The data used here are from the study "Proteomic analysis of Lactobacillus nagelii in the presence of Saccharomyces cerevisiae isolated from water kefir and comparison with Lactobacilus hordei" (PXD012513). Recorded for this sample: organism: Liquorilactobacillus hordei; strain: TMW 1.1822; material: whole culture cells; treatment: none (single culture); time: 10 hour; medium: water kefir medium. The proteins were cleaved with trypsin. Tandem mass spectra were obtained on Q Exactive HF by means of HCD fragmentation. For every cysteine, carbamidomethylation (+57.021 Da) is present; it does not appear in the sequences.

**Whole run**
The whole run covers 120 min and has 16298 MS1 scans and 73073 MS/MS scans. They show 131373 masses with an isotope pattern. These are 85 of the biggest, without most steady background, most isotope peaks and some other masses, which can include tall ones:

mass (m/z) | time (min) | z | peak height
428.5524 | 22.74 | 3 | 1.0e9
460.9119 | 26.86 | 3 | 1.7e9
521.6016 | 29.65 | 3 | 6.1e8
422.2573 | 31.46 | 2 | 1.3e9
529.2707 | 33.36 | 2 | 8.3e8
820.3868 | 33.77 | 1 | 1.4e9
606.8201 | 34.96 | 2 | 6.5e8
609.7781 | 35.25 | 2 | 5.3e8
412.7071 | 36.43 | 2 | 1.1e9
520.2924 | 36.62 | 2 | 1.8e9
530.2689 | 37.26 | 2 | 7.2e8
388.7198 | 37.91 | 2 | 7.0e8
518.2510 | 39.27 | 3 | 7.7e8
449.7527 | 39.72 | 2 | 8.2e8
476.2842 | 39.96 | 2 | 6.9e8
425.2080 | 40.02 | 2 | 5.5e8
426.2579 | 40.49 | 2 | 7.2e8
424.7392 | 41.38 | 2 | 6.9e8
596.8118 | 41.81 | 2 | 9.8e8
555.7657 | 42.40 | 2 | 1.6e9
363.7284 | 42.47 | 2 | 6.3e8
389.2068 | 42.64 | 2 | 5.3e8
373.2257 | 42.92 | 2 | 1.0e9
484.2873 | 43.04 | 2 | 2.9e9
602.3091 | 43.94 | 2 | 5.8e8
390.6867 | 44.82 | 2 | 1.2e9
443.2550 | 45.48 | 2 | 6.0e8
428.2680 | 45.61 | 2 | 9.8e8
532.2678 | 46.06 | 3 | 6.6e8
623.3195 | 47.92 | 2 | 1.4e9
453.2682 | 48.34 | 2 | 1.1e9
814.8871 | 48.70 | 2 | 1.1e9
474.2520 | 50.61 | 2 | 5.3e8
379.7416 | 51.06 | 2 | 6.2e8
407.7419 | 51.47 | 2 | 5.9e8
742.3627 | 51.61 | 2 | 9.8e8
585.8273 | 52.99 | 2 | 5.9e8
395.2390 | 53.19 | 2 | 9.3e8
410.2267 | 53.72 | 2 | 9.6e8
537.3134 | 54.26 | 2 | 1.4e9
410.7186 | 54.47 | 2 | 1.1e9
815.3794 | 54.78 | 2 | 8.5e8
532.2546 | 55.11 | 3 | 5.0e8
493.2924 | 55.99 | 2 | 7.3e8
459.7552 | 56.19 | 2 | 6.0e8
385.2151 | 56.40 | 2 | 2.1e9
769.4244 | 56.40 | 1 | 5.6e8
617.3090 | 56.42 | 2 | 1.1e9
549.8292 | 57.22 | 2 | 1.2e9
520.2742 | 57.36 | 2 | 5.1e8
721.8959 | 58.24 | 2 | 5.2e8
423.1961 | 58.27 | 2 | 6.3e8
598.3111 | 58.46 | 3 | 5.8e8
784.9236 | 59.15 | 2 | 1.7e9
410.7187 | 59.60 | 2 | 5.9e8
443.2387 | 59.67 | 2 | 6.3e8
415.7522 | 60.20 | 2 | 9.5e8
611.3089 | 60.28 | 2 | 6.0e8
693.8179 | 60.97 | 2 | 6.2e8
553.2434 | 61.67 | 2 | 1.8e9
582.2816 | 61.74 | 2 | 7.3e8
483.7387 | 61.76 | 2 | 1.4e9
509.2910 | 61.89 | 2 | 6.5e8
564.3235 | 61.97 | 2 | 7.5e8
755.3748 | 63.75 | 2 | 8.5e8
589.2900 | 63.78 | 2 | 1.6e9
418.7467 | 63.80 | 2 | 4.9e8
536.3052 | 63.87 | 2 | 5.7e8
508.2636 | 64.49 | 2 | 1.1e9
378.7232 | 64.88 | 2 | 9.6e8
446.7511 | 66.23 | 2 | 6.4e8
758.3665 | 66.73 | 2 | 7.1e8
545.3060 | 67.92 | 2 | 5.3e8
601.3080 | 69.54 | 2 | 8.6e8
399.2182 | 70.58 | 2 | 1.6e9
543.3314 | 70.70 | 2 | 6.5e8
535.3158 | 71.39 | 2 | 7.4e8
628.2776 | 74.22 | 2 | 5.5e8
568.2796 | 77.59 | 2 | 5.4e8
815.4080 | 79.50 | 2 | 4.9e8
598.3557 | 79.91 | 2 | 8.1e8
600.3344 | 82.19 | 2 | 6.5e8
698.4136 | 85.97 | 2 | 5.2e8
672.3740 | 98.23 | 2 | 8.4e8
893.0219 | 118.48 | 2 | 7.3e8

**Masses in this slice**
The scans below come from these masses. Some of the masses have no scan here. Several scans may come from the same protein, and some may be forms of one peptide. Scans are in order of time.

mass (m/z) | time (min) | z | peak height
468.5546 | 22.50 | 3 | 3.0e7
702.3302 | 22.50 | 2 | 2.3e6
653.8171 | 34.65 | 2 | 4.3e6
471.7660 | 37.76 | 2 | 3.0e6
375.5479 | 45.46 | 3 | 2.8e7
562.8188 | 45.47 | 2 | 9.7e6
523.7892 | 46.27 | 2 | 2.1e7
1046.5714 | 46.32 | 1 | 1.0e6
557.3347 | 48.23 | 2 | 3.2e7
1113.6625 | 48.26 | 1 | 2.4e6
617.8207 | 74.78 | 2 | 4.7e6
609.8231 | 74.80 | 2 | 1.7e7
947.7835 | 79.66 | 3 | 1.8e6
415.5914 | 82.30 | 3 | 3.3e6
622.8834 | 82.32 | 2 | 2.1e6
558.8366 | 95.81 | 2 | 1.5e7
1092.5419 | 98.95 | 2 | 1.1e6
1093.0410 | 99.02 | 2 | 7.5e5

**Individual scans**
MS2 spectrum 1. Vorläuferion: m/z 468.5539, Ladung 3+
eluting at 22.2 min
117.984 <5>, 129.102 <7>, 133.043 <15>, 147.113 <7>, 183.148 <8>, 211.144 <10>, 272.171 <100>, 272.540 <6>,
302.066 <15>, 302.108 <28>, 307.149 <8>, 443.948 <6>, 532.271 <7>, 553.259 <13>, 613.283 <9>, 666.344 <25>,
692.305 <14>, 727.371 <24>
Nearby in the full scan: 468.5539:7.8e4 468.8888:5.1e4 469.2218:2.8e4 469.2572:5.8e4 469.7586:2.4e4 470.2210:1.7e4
Best hit: CQRPAVCNAAEK
How sure: highly likely
From: Gamma-glutamyl phosphate reductase (proA, A0A3S6QM17, Liquorilactobacillus hordei)
Interpreted peaks: 147.113: y1, 532.271: y5, 692.305: y6, 613.283: b5, 307.149: b5++, 129.102: y1-H2O, 133.043: a1

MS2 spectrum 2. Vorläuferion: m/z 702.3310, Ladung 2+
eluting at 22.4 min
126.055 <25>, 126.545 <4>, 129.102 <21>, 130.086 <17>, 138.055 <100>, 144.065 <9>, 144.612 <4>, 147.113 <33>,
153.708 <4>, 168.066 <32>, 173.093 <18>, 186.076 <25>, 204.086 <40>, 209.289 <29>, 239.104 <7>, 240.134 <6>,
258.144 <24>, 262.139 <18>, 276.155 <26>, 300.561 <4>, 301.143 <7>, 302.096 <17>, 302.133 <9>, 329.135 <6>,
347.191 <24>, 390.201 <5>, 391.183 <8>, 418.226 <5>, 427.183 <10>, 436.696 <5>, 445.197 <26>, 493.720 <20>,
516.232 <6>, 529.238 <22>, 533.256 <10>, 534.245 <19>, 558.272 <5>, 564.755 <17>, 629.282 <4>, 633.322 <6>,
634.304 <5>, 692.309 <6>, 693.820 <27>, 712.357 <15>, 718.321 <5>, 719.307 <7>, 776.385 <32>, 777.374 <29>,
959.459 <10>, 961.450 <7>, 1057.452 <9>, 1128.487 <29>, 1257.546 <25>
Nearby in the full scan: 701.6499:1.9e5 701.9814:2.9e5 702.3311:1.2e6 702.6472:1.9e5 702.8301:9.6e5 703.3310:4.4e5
Best hit: CQRPAVCNAAEK
How sure: almost certain
From: Gamma-glutamyl phosphate reductase (proA, A0A3S6QM17, Liquorilactobacillus hordei)
Interpreted peaks: 147.113: y1, 276.155: y2, 347.191: y3, 418.226: y4, 692.309: y6, 959.459: y9, 445.197: b3, 712.357: b6, 436.696: b7++, 493.720: b8++, 1057.452: b9, 529.238: b9++, 1128.487: b10, 564.755: b10++, 1257.546: b11, 629.282: b11++, 129.102: y1-H2O, 130.086: y1-NH3, 258.144: y2-H2O, 427.183: b3-H2O, 693.820: precursor-NH3++

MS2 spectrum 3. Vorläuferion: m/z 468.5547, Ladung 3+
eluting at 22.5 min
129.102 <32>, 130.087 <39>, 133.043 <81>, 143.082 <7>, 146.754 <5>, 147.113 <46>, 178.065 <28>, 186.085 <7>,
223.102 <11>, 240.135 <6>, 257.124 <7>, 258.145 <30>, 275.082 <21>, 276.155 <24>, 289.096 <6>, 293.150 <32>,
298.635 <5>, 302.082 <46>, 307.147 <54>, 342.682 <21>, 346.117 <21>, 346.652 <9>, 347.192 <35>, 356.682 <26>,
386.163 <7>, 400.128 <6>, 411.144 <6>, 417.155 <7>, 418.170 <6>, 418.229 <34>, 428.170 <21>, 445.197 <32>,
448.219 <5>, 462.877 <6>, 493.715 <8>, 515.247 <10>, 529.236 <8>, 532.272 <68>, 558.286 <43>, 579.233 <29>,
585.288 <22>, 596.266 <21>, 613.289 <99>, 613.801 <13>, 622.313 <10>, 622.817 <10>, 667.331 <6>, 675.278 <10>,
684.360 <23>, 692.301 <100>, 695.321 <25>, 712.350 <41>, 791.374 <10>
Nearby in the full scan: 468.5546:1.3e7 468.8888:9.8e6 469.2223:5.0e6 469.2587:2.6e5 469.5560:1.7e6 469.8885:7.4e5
Same precursor as scan 1 and at about the same time. Shared peaks include that scan's b5, b5++, y1, y5 and y6.
Best hit: CQRPAVCNAAEK
How sure: almost certain
From: Gamma-glutamyl phosphate reductase (proA, A0A3S6QM17, Liquorilactobacillus hordei)
Interpreted peaks: 147.113: y1, 276.155: y2, 347.192: y3, 418.229: y4, 532.272: y5, 692.301: y6, 346.652: y6++, 791.374: y7, 558.286: y10++, 622.313: y11++, 289.096: b2, 445.197: b3, 223.102: b3++, 613.289: b5, 307.147: b5++, 712.350: b6, 356.682: b6++, 493.715: b8++, 529.236: b9++, 129.102: y1-H2O, 130.087: y1-NH3, 258.145: y2-H2O, 515.247: y5-NH3, 675.278: y6-NH3, 613.801: y11-NH3++, 428.170: b3-NH3, 596.266: b5-NH3, 298.635: b5-NH3++, 695.321: b6-NH3, 133.043: a1, 585.288: a5, 684.360: a6, 462.877: precursor-NH3+++, 143.082: AA internal, 186.085: NA internal, 257.124: NAA internal, 275.082: CN internal, 346.117: CNA internal, 386.163: NAAE internal, 417.155: CNAA internal, 622.817: y11++ iso1

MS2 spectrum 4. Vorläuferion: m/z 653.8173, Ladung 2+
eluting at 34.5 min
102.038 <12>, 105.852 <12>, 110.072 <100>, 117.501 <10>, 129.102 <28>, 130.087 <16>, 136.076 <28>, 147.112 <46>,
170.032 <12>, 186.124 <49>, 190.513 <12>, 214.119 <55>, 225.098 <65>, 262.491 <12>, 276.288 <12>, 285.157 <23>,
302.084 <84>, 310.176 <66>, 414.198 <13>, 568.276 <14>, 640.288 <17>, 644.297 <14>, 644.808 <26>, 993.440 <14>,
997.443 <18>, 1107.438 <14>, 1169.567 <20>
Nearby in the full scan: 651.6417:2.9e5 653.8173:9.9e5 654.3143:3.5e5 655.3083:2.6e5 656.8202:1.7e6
Best hit: HSETIVTNDYK
How sure: almost certain
From: Gamma-glutamyl phosphate reductase (proA, A0A3S6QM17, Liquorilactobacillus hordei)
Interpreted peaks: 147.112: y1, 310.176: y2, 640.288: y5, 1169.567: y10, 225.098: b2, 568.276: b5, 129.102: y1-H2O, 130.087: y1-NH3, 644.808: precursor-H2O++, 110.072: immonium H, 136.076: immonium Y

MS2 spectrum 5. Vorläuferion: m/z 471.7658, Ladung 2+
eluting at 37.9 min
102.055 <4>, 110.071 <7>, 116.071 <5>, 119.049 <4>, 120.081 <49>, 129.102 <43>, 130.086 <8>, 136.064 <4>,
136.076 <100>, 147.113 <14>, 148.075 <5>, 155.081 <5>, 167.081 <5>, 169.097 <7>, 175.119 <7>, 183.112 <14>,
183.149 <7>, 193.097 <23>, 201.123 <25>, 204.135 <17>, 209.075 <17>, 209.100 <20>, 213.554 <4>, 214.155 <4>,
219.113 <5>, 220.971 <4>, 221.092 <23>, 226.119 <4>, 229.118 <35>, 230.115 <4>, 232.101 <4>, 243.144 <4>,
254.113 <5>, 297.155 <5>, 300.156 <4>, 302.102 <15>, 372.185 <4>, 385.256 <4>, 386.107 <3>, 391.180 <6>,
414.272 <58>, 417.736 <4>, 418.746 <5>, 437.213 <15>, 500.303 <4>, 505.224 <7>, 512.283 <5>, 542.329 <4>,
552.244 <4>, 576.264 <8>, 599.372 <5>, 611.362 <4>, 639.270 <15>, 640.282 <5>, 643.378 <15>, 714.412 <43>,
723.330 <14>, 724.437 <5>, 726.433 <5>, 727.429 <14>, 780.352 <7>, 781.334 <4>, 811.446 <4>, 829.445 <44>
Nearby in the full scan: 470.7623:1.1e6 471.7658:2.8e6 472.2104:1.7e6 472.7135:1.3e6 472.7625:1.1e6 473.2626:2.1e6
Best hit: IDATQPIGK
How sure: almost certain
From: Copper oxidase (BSQ49_11910, A0A3S6QS66, Liquorilactobacillus hordei)
Interpreted peaks: 147.113: y1, 204.135: y2, 414.272: y4, 542.329: y5, 643.378: y6, 714.412: y7, 829.445: y8, 229.118: b2, 300.156: b3, 129.102: y1-H2O, 130.086: y1-NH3, 201.123: a2
Looks chimeric with: YGFANKED (2+, m/z 472.21): 221.092: b2, 391.180: y3, 505.224: y4, 576.264: y5, 723.330: y6, 780.352: y7

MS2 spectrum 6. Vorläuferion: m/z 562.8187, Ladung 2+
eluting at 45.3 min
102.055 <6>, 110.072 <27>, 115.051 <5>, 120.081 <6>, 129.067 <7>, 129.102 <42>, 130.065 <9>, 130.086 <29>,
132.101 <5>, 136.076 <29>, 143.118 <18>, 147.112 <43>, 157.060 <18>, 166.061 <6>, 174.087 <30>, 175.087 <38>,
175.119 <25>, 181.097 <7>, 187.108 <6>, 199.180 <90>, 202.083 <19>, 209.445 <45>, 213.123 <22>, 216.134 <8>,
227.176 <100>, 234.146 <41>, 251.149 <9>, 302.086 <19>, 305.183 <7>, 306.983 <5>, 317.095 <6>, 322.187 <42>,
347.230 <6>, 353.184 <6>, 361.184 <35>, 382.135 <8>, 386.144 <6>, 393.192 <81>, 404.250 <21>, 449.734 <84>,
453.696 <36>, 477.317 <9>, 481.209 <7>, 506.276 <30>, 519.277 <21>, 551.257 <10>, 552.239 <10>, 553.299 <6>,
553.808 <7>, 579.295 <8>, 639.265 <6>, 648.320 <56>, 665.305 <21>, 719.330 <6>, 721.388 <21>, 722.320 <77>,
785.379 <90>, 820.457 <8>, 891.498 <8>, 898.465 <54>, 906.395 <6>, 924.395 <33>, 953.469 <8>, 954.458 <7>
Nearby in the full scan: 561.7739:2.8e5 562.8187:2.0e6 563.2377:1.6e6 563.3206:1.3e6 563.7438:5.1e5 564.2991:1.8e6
Best hit: LLIHEDVASK
How sure: almost certain
From: Gamma-glutamyl phosphate reductase (proA, A0A3S6QM17, Liquorilactobacillus hordei)
Interpreted peaks: 147.112: y1, 234.146: y2, 305.183: y3, 404.250: y4, 519.277: y5, 648.320: y6, 785.379: y7, 393.192: y7++, 898.465: y8, 449.734: y8++, 506.276: y9++, 227.176: b2, 477.317: b4, 721.388: b6, 820.457: b7, 891.498: b8, 129.102: y1-H2O, 130.086: y1-NH3, 216.134: y2-H2O, 199.180: a2, 553.808: precursor-H2O++, 251.149: IH internal, 382.135: HED internal, 102.055: immonium E, 110.072: immonium H

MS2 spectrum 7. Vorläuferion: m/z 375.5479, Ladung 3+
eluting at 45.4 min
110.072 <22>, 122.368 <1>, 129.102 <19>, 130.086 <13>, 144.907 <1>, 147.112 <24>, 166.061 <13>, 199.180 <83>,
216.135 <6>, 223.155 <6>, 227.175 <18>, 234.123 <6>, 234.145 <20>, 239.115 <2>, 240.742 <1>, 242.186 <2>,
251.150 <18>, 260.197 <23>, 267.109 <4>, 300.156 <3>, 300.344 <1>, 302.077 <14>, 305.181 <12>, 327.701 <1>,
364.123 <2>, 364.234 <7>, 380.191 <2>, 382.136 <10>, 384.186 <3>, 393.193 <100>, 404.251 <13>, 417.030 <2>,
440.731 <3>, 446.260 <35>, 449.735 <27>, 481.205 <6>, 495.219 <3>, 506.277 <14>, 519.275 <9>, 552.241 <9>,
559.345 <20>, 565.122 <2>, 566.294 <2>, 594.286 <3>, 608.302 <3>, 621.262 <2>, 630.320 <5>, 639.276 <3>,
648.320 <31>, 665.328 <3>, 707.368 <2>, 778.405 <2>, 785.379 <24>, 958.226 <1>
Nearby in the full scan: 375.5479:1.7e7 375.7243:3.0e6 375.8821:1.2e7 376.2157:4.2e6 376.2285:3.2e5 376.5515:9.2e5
Same neutral mass as scan 6, at another charge and at about the same time. Shared peaks include scan 6's y3, y4, y5, y6, y7, y7++, y8++ and y9++.
Best hit: LLIHEDVASK
How sure: almost certain
From: Gamma-glutamyl phosphate reductase (proA, A0A3S6QM17, Liquorilactobacillus hordei)
Interpreted peaks: 147.112: y1, 234.145: y2, 305.181: y3, 404.251: y4, 519.275: y5, 648.320: y6, 785.379: y7, 393.193: y7++, 449.735: y8++, 506.277: y9++, 227.175: b2, 129.102: y1-H2O, 130.086: y1-NH3, 216.135: y2-H2O, 384.186: y7-H2O++, 440.731: y8-H2O++, 199.180: a2, 223.155: IH-CO internal, 239.115: HE-CO internal, 251.150: IH internal, 267.109: HE internal, 364.123: HED-H2O internal, 364.234: LIH internal, 380.191: IHE internal, 382.136: HED internal, 481.205: HEDV internal, 495.219: IHED internal, 110.072: immonium H

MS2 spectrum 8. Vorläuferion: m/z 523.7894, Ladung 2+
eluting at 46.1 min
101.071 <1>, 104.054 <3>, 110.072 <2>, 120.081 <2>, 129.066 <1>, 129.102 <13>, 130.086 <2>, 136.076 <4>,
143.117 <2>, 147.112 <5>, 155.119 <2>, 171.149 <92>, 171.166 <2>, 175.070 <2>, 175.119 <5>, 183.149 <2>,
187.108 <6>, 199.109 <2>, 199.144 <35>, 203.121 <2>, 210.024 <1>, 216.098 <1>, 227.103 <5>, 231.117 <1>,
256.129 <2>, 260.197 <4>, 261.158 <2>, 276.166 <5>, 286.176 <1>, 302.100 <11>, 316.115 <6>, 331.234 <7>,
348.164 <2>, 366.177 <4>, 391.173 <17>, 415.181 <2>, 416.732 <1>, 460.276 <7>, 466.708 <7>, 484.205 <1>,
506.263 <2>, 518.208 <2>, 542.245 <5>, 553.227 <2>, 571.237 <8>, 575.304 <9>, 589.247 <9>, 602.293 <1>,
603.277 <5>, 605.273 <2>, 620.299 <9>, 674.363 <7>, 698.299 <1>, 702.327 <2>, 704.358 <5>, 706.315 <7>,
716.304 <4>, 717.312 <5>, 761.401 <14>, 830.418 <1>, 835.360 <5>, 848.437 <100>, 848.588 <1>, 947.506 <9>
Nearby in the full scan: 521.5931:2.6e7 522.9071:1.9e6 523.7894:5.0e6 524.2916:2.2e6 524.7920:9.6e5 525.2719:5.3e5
Best hit: VVSSVDEAIK
How sure: almost certain
From: Gamma-glutamyl phosphate reductase (proA, A0A3S6QM17, Liquorilactobacillus hordei)
Interpreted peaks: 147.112: y1, 260.197: y2, 331.234: y3, 460.276: y4, 575.304: y5, 761.401: y7, 848.437: y8, 947.506: y9, 199.144: b2, 286.176: b3, 129.102: y1-H2O, 130.086: y1-NH3, 830.418: y8-H2O, 171.149: a2, 175.070: SS internal, 187.108: VS internal, 316.115: DEA internal, 415.181: VDEA internal

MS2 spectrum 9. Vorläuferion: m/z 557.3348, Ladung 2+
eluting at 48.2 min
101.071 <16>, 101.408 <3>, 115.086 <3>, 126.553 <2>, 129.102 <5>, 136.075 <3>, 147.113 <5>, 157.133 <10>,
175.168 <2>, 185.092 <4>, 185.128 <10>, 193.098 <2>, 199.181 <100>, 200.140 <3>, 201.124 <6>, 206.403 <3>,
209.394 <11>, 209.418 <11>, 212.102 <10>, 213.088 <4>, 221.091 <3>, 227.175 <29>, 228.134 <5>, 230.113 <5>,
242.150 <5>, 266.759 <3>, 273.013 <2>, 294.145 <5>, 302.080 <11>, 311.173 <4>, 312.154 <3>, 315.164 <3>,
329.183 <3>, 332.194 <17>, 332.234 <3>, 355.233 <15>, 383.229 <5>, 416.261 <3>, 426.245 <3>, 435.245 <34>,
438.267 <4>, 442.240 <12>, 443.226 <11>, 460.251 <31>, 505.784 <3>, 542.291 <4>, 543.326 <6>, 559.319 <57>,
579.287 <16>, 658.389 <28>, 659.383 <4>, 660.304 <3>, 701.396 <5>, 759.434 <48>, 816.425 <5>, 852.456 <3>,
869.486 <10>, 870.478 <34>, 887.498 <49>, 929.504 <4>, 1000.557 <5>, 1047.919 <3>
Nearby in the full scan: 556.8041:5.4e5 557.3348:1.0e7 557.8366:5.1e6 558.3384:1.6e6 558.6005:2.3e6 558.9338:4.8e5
Best hit: LIQTVVQNAK
How sure: almost certain
From: Gamma-glutamyl phosphate reductase (proA, A0A3S6QM17, Liquorilactobacillus hordei)
Interpreted peaks: 147.113: y1, 332.194: y3, 460.251: y4, 559.319: y5, 658.389: y6, 759.434: y7, 887.498: y8, 227.175: b2, 355.233: b3, 129.102: y1-H2O, 200.140: y2-H2O, 201.124: y2-NH3, 315.164: y3-NH3, 442.240: y4-H2O, 443.226: y4-NH3, 542.291: y5-NH3, 869.486: y8-H2O, 435.245: y8-H2O++, 438.267: b4-H2O, 199.181: a2, 212.102: QT-H2O internal, 228.134: VQ internal, 230.113: QT internal, 242.150: IQ internal, 311.173: QTV-H2O internal, 329.183: QTV internal, 101.071: immonium Q

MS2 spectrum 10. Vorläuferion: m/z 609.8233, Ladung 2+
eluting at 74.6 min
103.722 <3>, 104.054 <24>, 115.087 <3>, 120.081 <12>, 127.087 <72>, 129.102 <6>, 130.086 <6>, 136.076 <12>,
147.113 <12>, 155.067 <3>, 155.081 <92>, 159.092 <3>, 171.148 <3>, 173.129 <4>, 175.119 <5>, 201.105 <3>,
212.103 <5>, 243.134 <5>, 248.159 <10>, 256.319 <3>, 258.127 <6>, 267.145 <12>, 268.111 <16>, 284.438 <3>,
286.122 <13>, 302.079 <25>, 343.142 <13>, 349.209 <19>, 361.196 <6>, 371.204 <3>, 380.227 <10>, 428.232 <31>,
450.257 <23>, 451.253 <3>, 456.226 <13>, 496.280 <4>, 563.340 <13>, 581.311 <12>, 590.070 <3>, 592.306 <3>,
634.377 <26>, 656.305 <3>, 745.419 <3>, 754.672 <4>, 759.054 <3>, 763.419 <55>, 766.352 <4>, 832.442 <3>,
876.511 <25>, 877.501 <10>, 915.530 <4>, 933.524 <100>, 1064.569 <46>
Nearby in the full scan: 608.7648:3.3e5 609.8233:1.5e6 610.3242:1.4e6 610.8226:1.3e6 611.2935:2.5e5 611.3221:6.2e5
Best hit: GPMGLEALTTTK
How sure: almost certain
From: Gamma-glutamyl phosphate reductase (proA, A0A3S6QM17, Liquorilactobacillus hordei)
Interpreted peaks: 147.113: y1, 248.159: y2, 349.209: y3, 450.257: y4, 563.340: y5, 634.377: y6, 763.419: y7, 876.511: y8, 933.524: y9, 1064.569: y10, 581.311: y11++, 155.081: b2, 286.122: b3, 343.142: b4, 456.226: b5, 656.305: b7, 129.102: y1-H2O, 130.086: y1-NH3, 745.419: y7-H2O, 268.111: b3-H2O, 127.087: a2, 258.127: a3, 428.232: a5, 243.134: LE internal, 104.054: immonium M

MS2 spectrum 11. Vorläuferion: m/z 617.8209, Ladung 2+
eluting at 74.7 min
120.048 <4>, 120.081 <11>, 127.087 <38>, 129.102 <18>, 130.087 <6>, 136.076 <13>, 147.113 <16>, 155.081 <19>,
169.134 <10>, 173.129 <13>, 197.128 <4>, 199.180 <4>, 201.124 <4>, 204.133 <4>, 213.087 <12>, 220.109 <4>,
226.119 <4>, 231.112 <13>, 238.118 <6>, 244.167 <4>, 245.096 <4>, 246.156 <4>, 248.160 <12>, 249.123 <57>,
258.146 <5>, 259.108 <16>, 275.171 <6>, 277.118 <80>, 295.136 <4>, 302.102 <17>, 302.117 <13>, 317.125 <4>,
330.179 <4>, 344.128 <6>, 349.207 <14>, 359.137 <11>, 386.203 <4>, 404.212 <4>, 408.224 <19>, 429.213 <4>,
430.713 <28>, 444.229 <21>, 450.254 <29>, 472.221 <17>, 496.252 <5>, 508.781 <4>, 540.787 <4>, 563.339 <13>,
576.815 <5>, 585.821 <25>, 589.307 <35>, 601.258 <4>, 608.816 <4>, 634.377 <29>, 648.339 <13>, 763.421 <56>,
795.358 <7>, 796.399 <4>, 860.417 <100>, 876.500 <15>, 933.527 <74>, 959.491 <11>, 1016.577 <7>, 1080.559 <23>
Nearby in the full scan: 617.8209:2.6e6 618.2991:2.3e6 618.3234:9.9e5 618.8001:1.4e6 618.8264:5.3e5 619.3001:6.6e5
Compared with scan 10, the neutral mass is about 16.00 Da heavier. Recurring here: that scan's y2, y3, y4, y5, y6, y7, y8 and y9. Moved by the same mass, divided by the ion's charge: that scan's b3 to 302.117, b4 to 359.137, b5 to 472.221, y10 to 1080.559, y11++ to 589.307.
Best hit: GPM(+15.99)GLEALTTTK
How sure: almost certain
From: Gamma-glutamyl phosphate reductase (proA, A0A3S6QM17, Liquorilactobacillus hordei)
Interpreted peaks: 147.113: y1, 248.160: y2, 349.207: y3, 450.254: y4, 563.339: y5, 634.377: y6, 763.421: y7, 876.500: y8, 933.527: y9, 1080.559: y10, 540.787: y10++, 589.307: y11++, 155.081: b2, 302.117: b3, 359.137: b4, 472.221: b5, 601.258: b6, 129.102: y1-H2O, 130.087: y1-NH3, 508.781: y10-CH4SO++, 238.118: b3-CH4SO, 408.224: b5-CH4SO, 127.087: a2, 444.229: a5, 585.821: precursor-CH4SO++, 608.816: precursor-H2O++, 245.096: PM(+15.99) internal
Looks chimeric with: EFVPDMIEQK (2+, m/z 618.30): 275.171: y2, 277.118: b2, 404.212: y3, 648.339: y5, 860.417: y7, 959.491: y8

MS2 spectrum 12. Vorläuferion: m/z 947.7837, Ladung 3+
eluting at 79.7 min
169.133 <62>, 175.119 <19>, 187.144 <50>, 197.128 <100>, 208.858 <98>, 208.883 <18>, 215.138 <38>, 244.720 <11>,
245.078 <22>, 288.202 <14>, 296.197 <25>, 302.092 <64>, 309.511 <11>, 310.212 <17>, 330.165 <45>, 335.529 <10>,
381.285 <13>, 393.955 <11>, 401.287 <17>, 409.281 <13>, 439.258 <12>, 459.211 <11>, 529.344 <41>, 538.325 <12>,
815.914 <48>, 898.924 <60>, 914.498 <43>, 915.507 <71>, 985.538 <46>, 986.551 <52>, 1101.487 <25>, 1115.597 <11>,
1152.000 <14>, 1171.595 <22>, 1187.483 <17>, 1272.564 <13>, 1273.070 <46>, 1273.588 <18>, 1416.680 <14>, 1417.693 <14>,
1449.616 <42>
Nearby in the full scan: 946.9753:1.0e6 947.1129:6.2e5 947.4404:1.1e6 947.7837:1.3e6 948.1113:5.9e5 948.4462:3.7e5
Best hit: VPVIETGIGN(+0.98)CHIYVDQTADYEM(+15.99)AK selected as M+1
How sure: about even
Not ruled out: VPVIETGIGNCHIYVDQTADYEM(+15.99)AK selected as M+2 [less likely]
The 1 Da shift has two readings: isotope or deamidation.
From: Gamma-glutamyl phosphate reductase (proA, A0A3S6QM17, Liquorilactobacillus hordei)
Interpreted peaks (best match): 1187.483: y10, 1449.616: y12, 1101.487: y19++, 1152.000: y20++, 1273.070: y22++, 197.128: b2, 296.197: b3, 409.281: b4, 538.325: b5, 169.133: a2, 381.285: a4, 310.212: PVI internal, 439.258: PVIE internal

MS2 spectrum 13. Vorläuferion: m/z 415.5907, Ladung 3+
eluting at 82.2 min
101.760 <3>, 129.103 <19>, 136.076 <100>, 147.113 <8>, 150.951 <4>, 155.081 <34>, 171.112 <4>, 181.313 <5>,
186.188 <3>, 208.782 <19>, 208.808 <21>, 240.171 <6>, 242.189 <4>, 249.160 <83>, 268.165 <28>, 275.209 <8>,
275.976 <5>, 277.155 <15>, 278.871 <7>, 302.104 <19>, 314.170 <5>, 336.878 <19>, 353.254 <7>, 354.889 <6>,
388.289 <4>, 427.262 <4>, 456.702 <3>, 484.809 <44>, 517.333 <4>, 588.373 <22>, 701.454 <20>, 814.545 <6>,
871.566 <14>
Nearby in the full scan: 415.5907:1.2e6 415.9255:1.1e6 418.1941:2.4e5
Best hit: YLPGIIAELKK
How sure: almost certain
From: Gamma-glutamyl phosphate reductase (proA, A0A3S6QM17, Liquorilactobacillus hordei)
Interpreted peaks: 147.113: y1, 275.209: y2, 388.289: y3, 517.333: y4, 588.373: y5, 701.454: y6, 814.545: y7, 871.566: y8, 484.809: y9++, 277.155: b2, 129.103: y1-H2O, 249.160: a2, 155.081: PG internal, 171.112: GI internal, 242.189: LK internal, 268.165: LPG internal, 314.170: IAE internal, 136.076: immonium Y

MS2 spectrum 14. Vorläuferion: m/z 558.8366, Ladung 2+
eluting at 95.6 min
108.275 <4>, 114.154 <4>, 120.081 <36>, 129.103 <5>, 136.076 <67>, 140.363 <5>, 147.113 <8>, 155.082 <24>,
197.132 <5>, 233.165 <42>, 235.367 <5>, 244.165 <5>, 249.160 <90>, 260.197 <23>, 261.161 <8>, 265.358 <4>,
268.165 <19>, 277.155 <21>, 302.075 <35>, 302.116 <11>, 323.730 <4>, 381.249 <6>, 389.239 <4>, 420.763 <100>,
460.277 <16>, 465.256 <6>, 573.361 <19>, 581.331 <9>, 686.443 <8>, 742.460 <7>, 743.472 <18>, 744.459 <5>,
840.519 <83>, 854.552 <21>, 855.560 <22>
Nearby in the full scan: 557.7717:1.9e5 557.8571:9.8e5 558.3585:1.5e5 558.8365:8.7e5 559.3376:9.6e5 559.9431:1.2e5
Compared with scan 13, this peptide measures about 128.09 Da lighter. Recurring here: scan 13's b2 and y1. Moved by the same mass: that scan's y3 to 260.197 (y2 here), y4 to 389.239 (y3 here), y5 to 460.277 (y4 here), y6 to 573.361 (y5 here), y7 to 686.443 (y6 here).
Best hit: YLPGIIAELK
How sure: almost certain
From: Gamma-glutamyl phosphate reductase (proA, A0A3S6QM17, Liquorilactobacillus hordei)
Interpreted peaks: 147.113: y1, 260.197: y2, 389.239: y3, 460.277: y4, 573.361: y5, 686.443: y6, 743.472: y7, 840.519: y8, 420.763: y8++, 277.155: b2, 129.103: y1-H2O, 249.160: a2, 155.082: PG internal, 268.165: LPG internal, 381.249: LPGI internal, 581.331: PGIIAE internal, 136.076: immonium Y

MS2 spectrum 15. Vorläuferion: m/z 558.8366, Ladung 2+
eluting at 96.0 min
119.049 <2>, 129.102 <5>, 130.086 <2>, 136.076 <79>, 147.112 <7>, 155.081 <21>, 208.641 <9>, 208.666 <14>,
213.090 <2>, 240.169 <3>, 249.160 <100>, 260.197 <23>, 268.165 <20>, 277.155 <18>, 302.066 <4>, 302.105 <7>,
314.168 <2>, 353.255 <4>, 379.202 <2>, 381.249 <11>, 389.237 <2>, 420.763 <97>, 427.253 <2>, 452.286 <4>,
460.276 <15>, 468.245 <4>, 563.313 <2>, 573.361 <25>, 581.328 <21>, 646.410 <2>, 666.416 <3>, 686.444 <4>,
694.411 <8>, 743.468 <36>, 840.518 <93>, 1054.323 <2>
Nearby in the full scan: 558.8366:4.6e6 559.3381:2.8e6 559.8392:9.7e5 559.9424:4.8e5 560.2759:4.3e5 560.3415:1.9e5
The same precursor as scan 14 and at about the same time. The peaks in common include that scan's y2, y3, y4, y5, y6, y7, y8 and y8++.
Best hit: YLPGIIAELK
How sure: almost certain
From: Gamma-glutamyl phosphate reductase (proA, A0A3S6QM17, Liquorilactobacillus hordei)
Interpreted peaks: 147.112: y1, 260.197: y2, 389.237: y3, 460.276: y4, 573.361: y5, 686.444: y6, 743.468: y7, 840.518: y8, 420.763: y8++, 277.155: b2, 129.102: y1-H2O, 130.086: y1-NH3, 249.160: a2, 155.081: PG internal, 268.165: LPG internal, 314.168: IAE internal, 381.249: LPGI internal, 427.253: IIAE internal, 452.286: PGIIA internal, 581.328: PGIIAE internal, 136.076: immonium Y

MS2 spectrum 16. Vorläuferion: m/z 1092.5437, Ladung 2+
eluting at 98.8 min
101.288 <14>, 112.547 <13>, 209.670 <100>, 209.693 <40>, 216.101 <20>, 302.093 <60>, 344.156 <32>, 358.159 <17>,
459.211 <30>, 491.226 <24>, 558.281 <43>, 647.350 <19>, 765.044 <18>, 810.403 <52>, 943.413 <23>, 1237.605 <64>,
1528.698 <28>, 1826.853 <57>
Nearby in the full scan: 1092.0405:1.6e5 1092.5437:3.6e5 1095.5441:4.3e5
Best hit: SQQFLDQVDAAAVYVNASTR selected as M+1
How sure: highly likely
From: Gamma-glutamyl phosphate reductase (proA, A0A3S6QM17, Liquorilactobacillus hordei)
Interpreted peaks: 647.350: y6, 810.403: y7, 1237.605: y12, 216.101: b2, 344.156: b3, 491.226: b4

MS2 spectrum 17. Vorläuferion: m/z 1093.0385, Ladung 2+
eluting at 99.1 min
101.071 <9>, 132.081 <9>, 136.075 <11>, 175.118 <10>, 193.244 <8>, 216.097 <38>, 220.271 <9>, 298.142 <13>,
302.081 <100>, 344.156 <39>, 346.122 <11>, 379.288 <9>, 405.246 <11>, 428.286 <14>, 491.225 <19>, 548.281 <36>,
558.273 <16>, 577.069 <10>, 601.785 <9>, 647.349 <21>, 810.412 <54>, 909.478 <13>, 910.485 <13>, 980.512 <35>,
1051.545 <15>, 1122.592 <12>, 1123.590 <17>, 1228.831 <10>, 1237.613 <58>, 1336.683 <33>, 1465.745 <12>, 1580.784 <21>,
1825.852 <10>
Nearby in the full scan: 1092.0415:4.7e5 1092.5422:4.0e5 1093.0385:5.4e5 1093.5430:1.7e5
Best hit: SQQFLDQVDAAAVYVNASTR selected as M+2
How sure: more likely than not
Not ruled out: SQQFLDQ(+0.98)VDAAAVYVNASTR selected as M+1 [less likely]
The 1 Da shift has two readings: isotope or deamidation.
From: Gamma-glutamyl phosphate reductase (proA, A0A3S6QM17, Liquorilactobacillus hordei)
Interpreted peaks (best match): 175.118: y1, 548.281: y5, 647.349: y6, 810.412: y7, 909.478: y8, 980.512: y9, 1051.545: y10, 1122.592: y11, 1237.613: y12, 1336.683: y13, 216.097: b2, 344.156: b3, 491.225: b4, 101.071: immonium Q, 136.075: immonium Y, 910.485: y8 iso1, 1123.590: y11 iso1

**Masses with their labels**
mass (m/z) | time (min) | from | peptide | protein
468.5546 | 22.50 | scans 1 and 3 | CQRPAVCNAAEK | proA
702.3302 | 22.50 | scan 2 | CQRPAVCNAAEK | proA
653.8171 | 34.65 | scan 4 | HSETIVTNDYK | proA
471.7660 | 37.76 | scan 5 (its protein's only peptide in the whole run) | IDATQPIGK | Copper oxidase (A0A3S6QS66) (rests on one peptide)
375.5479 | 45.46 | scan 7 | LLIHEDVASK | proA
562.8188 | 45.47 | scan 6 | LLIHEDVASK | proA
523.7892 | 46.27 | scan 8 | VVSSVDEAIK | proA
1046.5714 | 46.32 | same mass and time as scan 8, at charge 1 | VVSSVDEAIK | proA
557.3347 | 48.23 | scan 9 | LIQTVVQNAK | proA
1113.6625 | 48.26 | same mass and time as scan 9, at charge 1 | LIQTVVQNAK | proA
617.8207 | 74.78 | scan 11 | GPM(+15.99)GLEALTTTK | proA
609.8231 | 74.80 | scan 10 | GPMGLEALTTTK | proA
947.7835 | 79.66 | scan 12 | VPVIETGIGN(+0.98)CHIYVDQTADYEM(+15.99)AK selected as M+1 (uncertain) | proA
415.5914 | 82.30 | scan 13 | YLPGIIAELKK | proA
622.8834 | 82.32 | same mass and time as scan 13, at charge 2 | YLPGIIAELKK | proA
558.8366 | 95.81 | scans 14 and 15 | YLPGIIAELK | proA
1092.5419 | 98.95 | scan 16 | SQQFLDQVDAAAVYVNASTR selected as M+1 | proA
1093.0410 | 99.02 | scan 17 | SQQFLDQVDAAAVYVNASTR selected as M+2 (uncertain) | proA

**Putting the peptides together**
- Scans 1, 2, 3, 4, 6, 7, 8, 9, 10, 11, 12, 13, 14, 15, 16 and 17: 10 peptides of Gamma-glutamyl phosphate reductase (proA, A0A3S6QM17, Liquorilactobacillus hordei). These scans cover residues 206-240, 248-280, 320-329, 338-348, 350-369 and 393-404 of its 415 residues.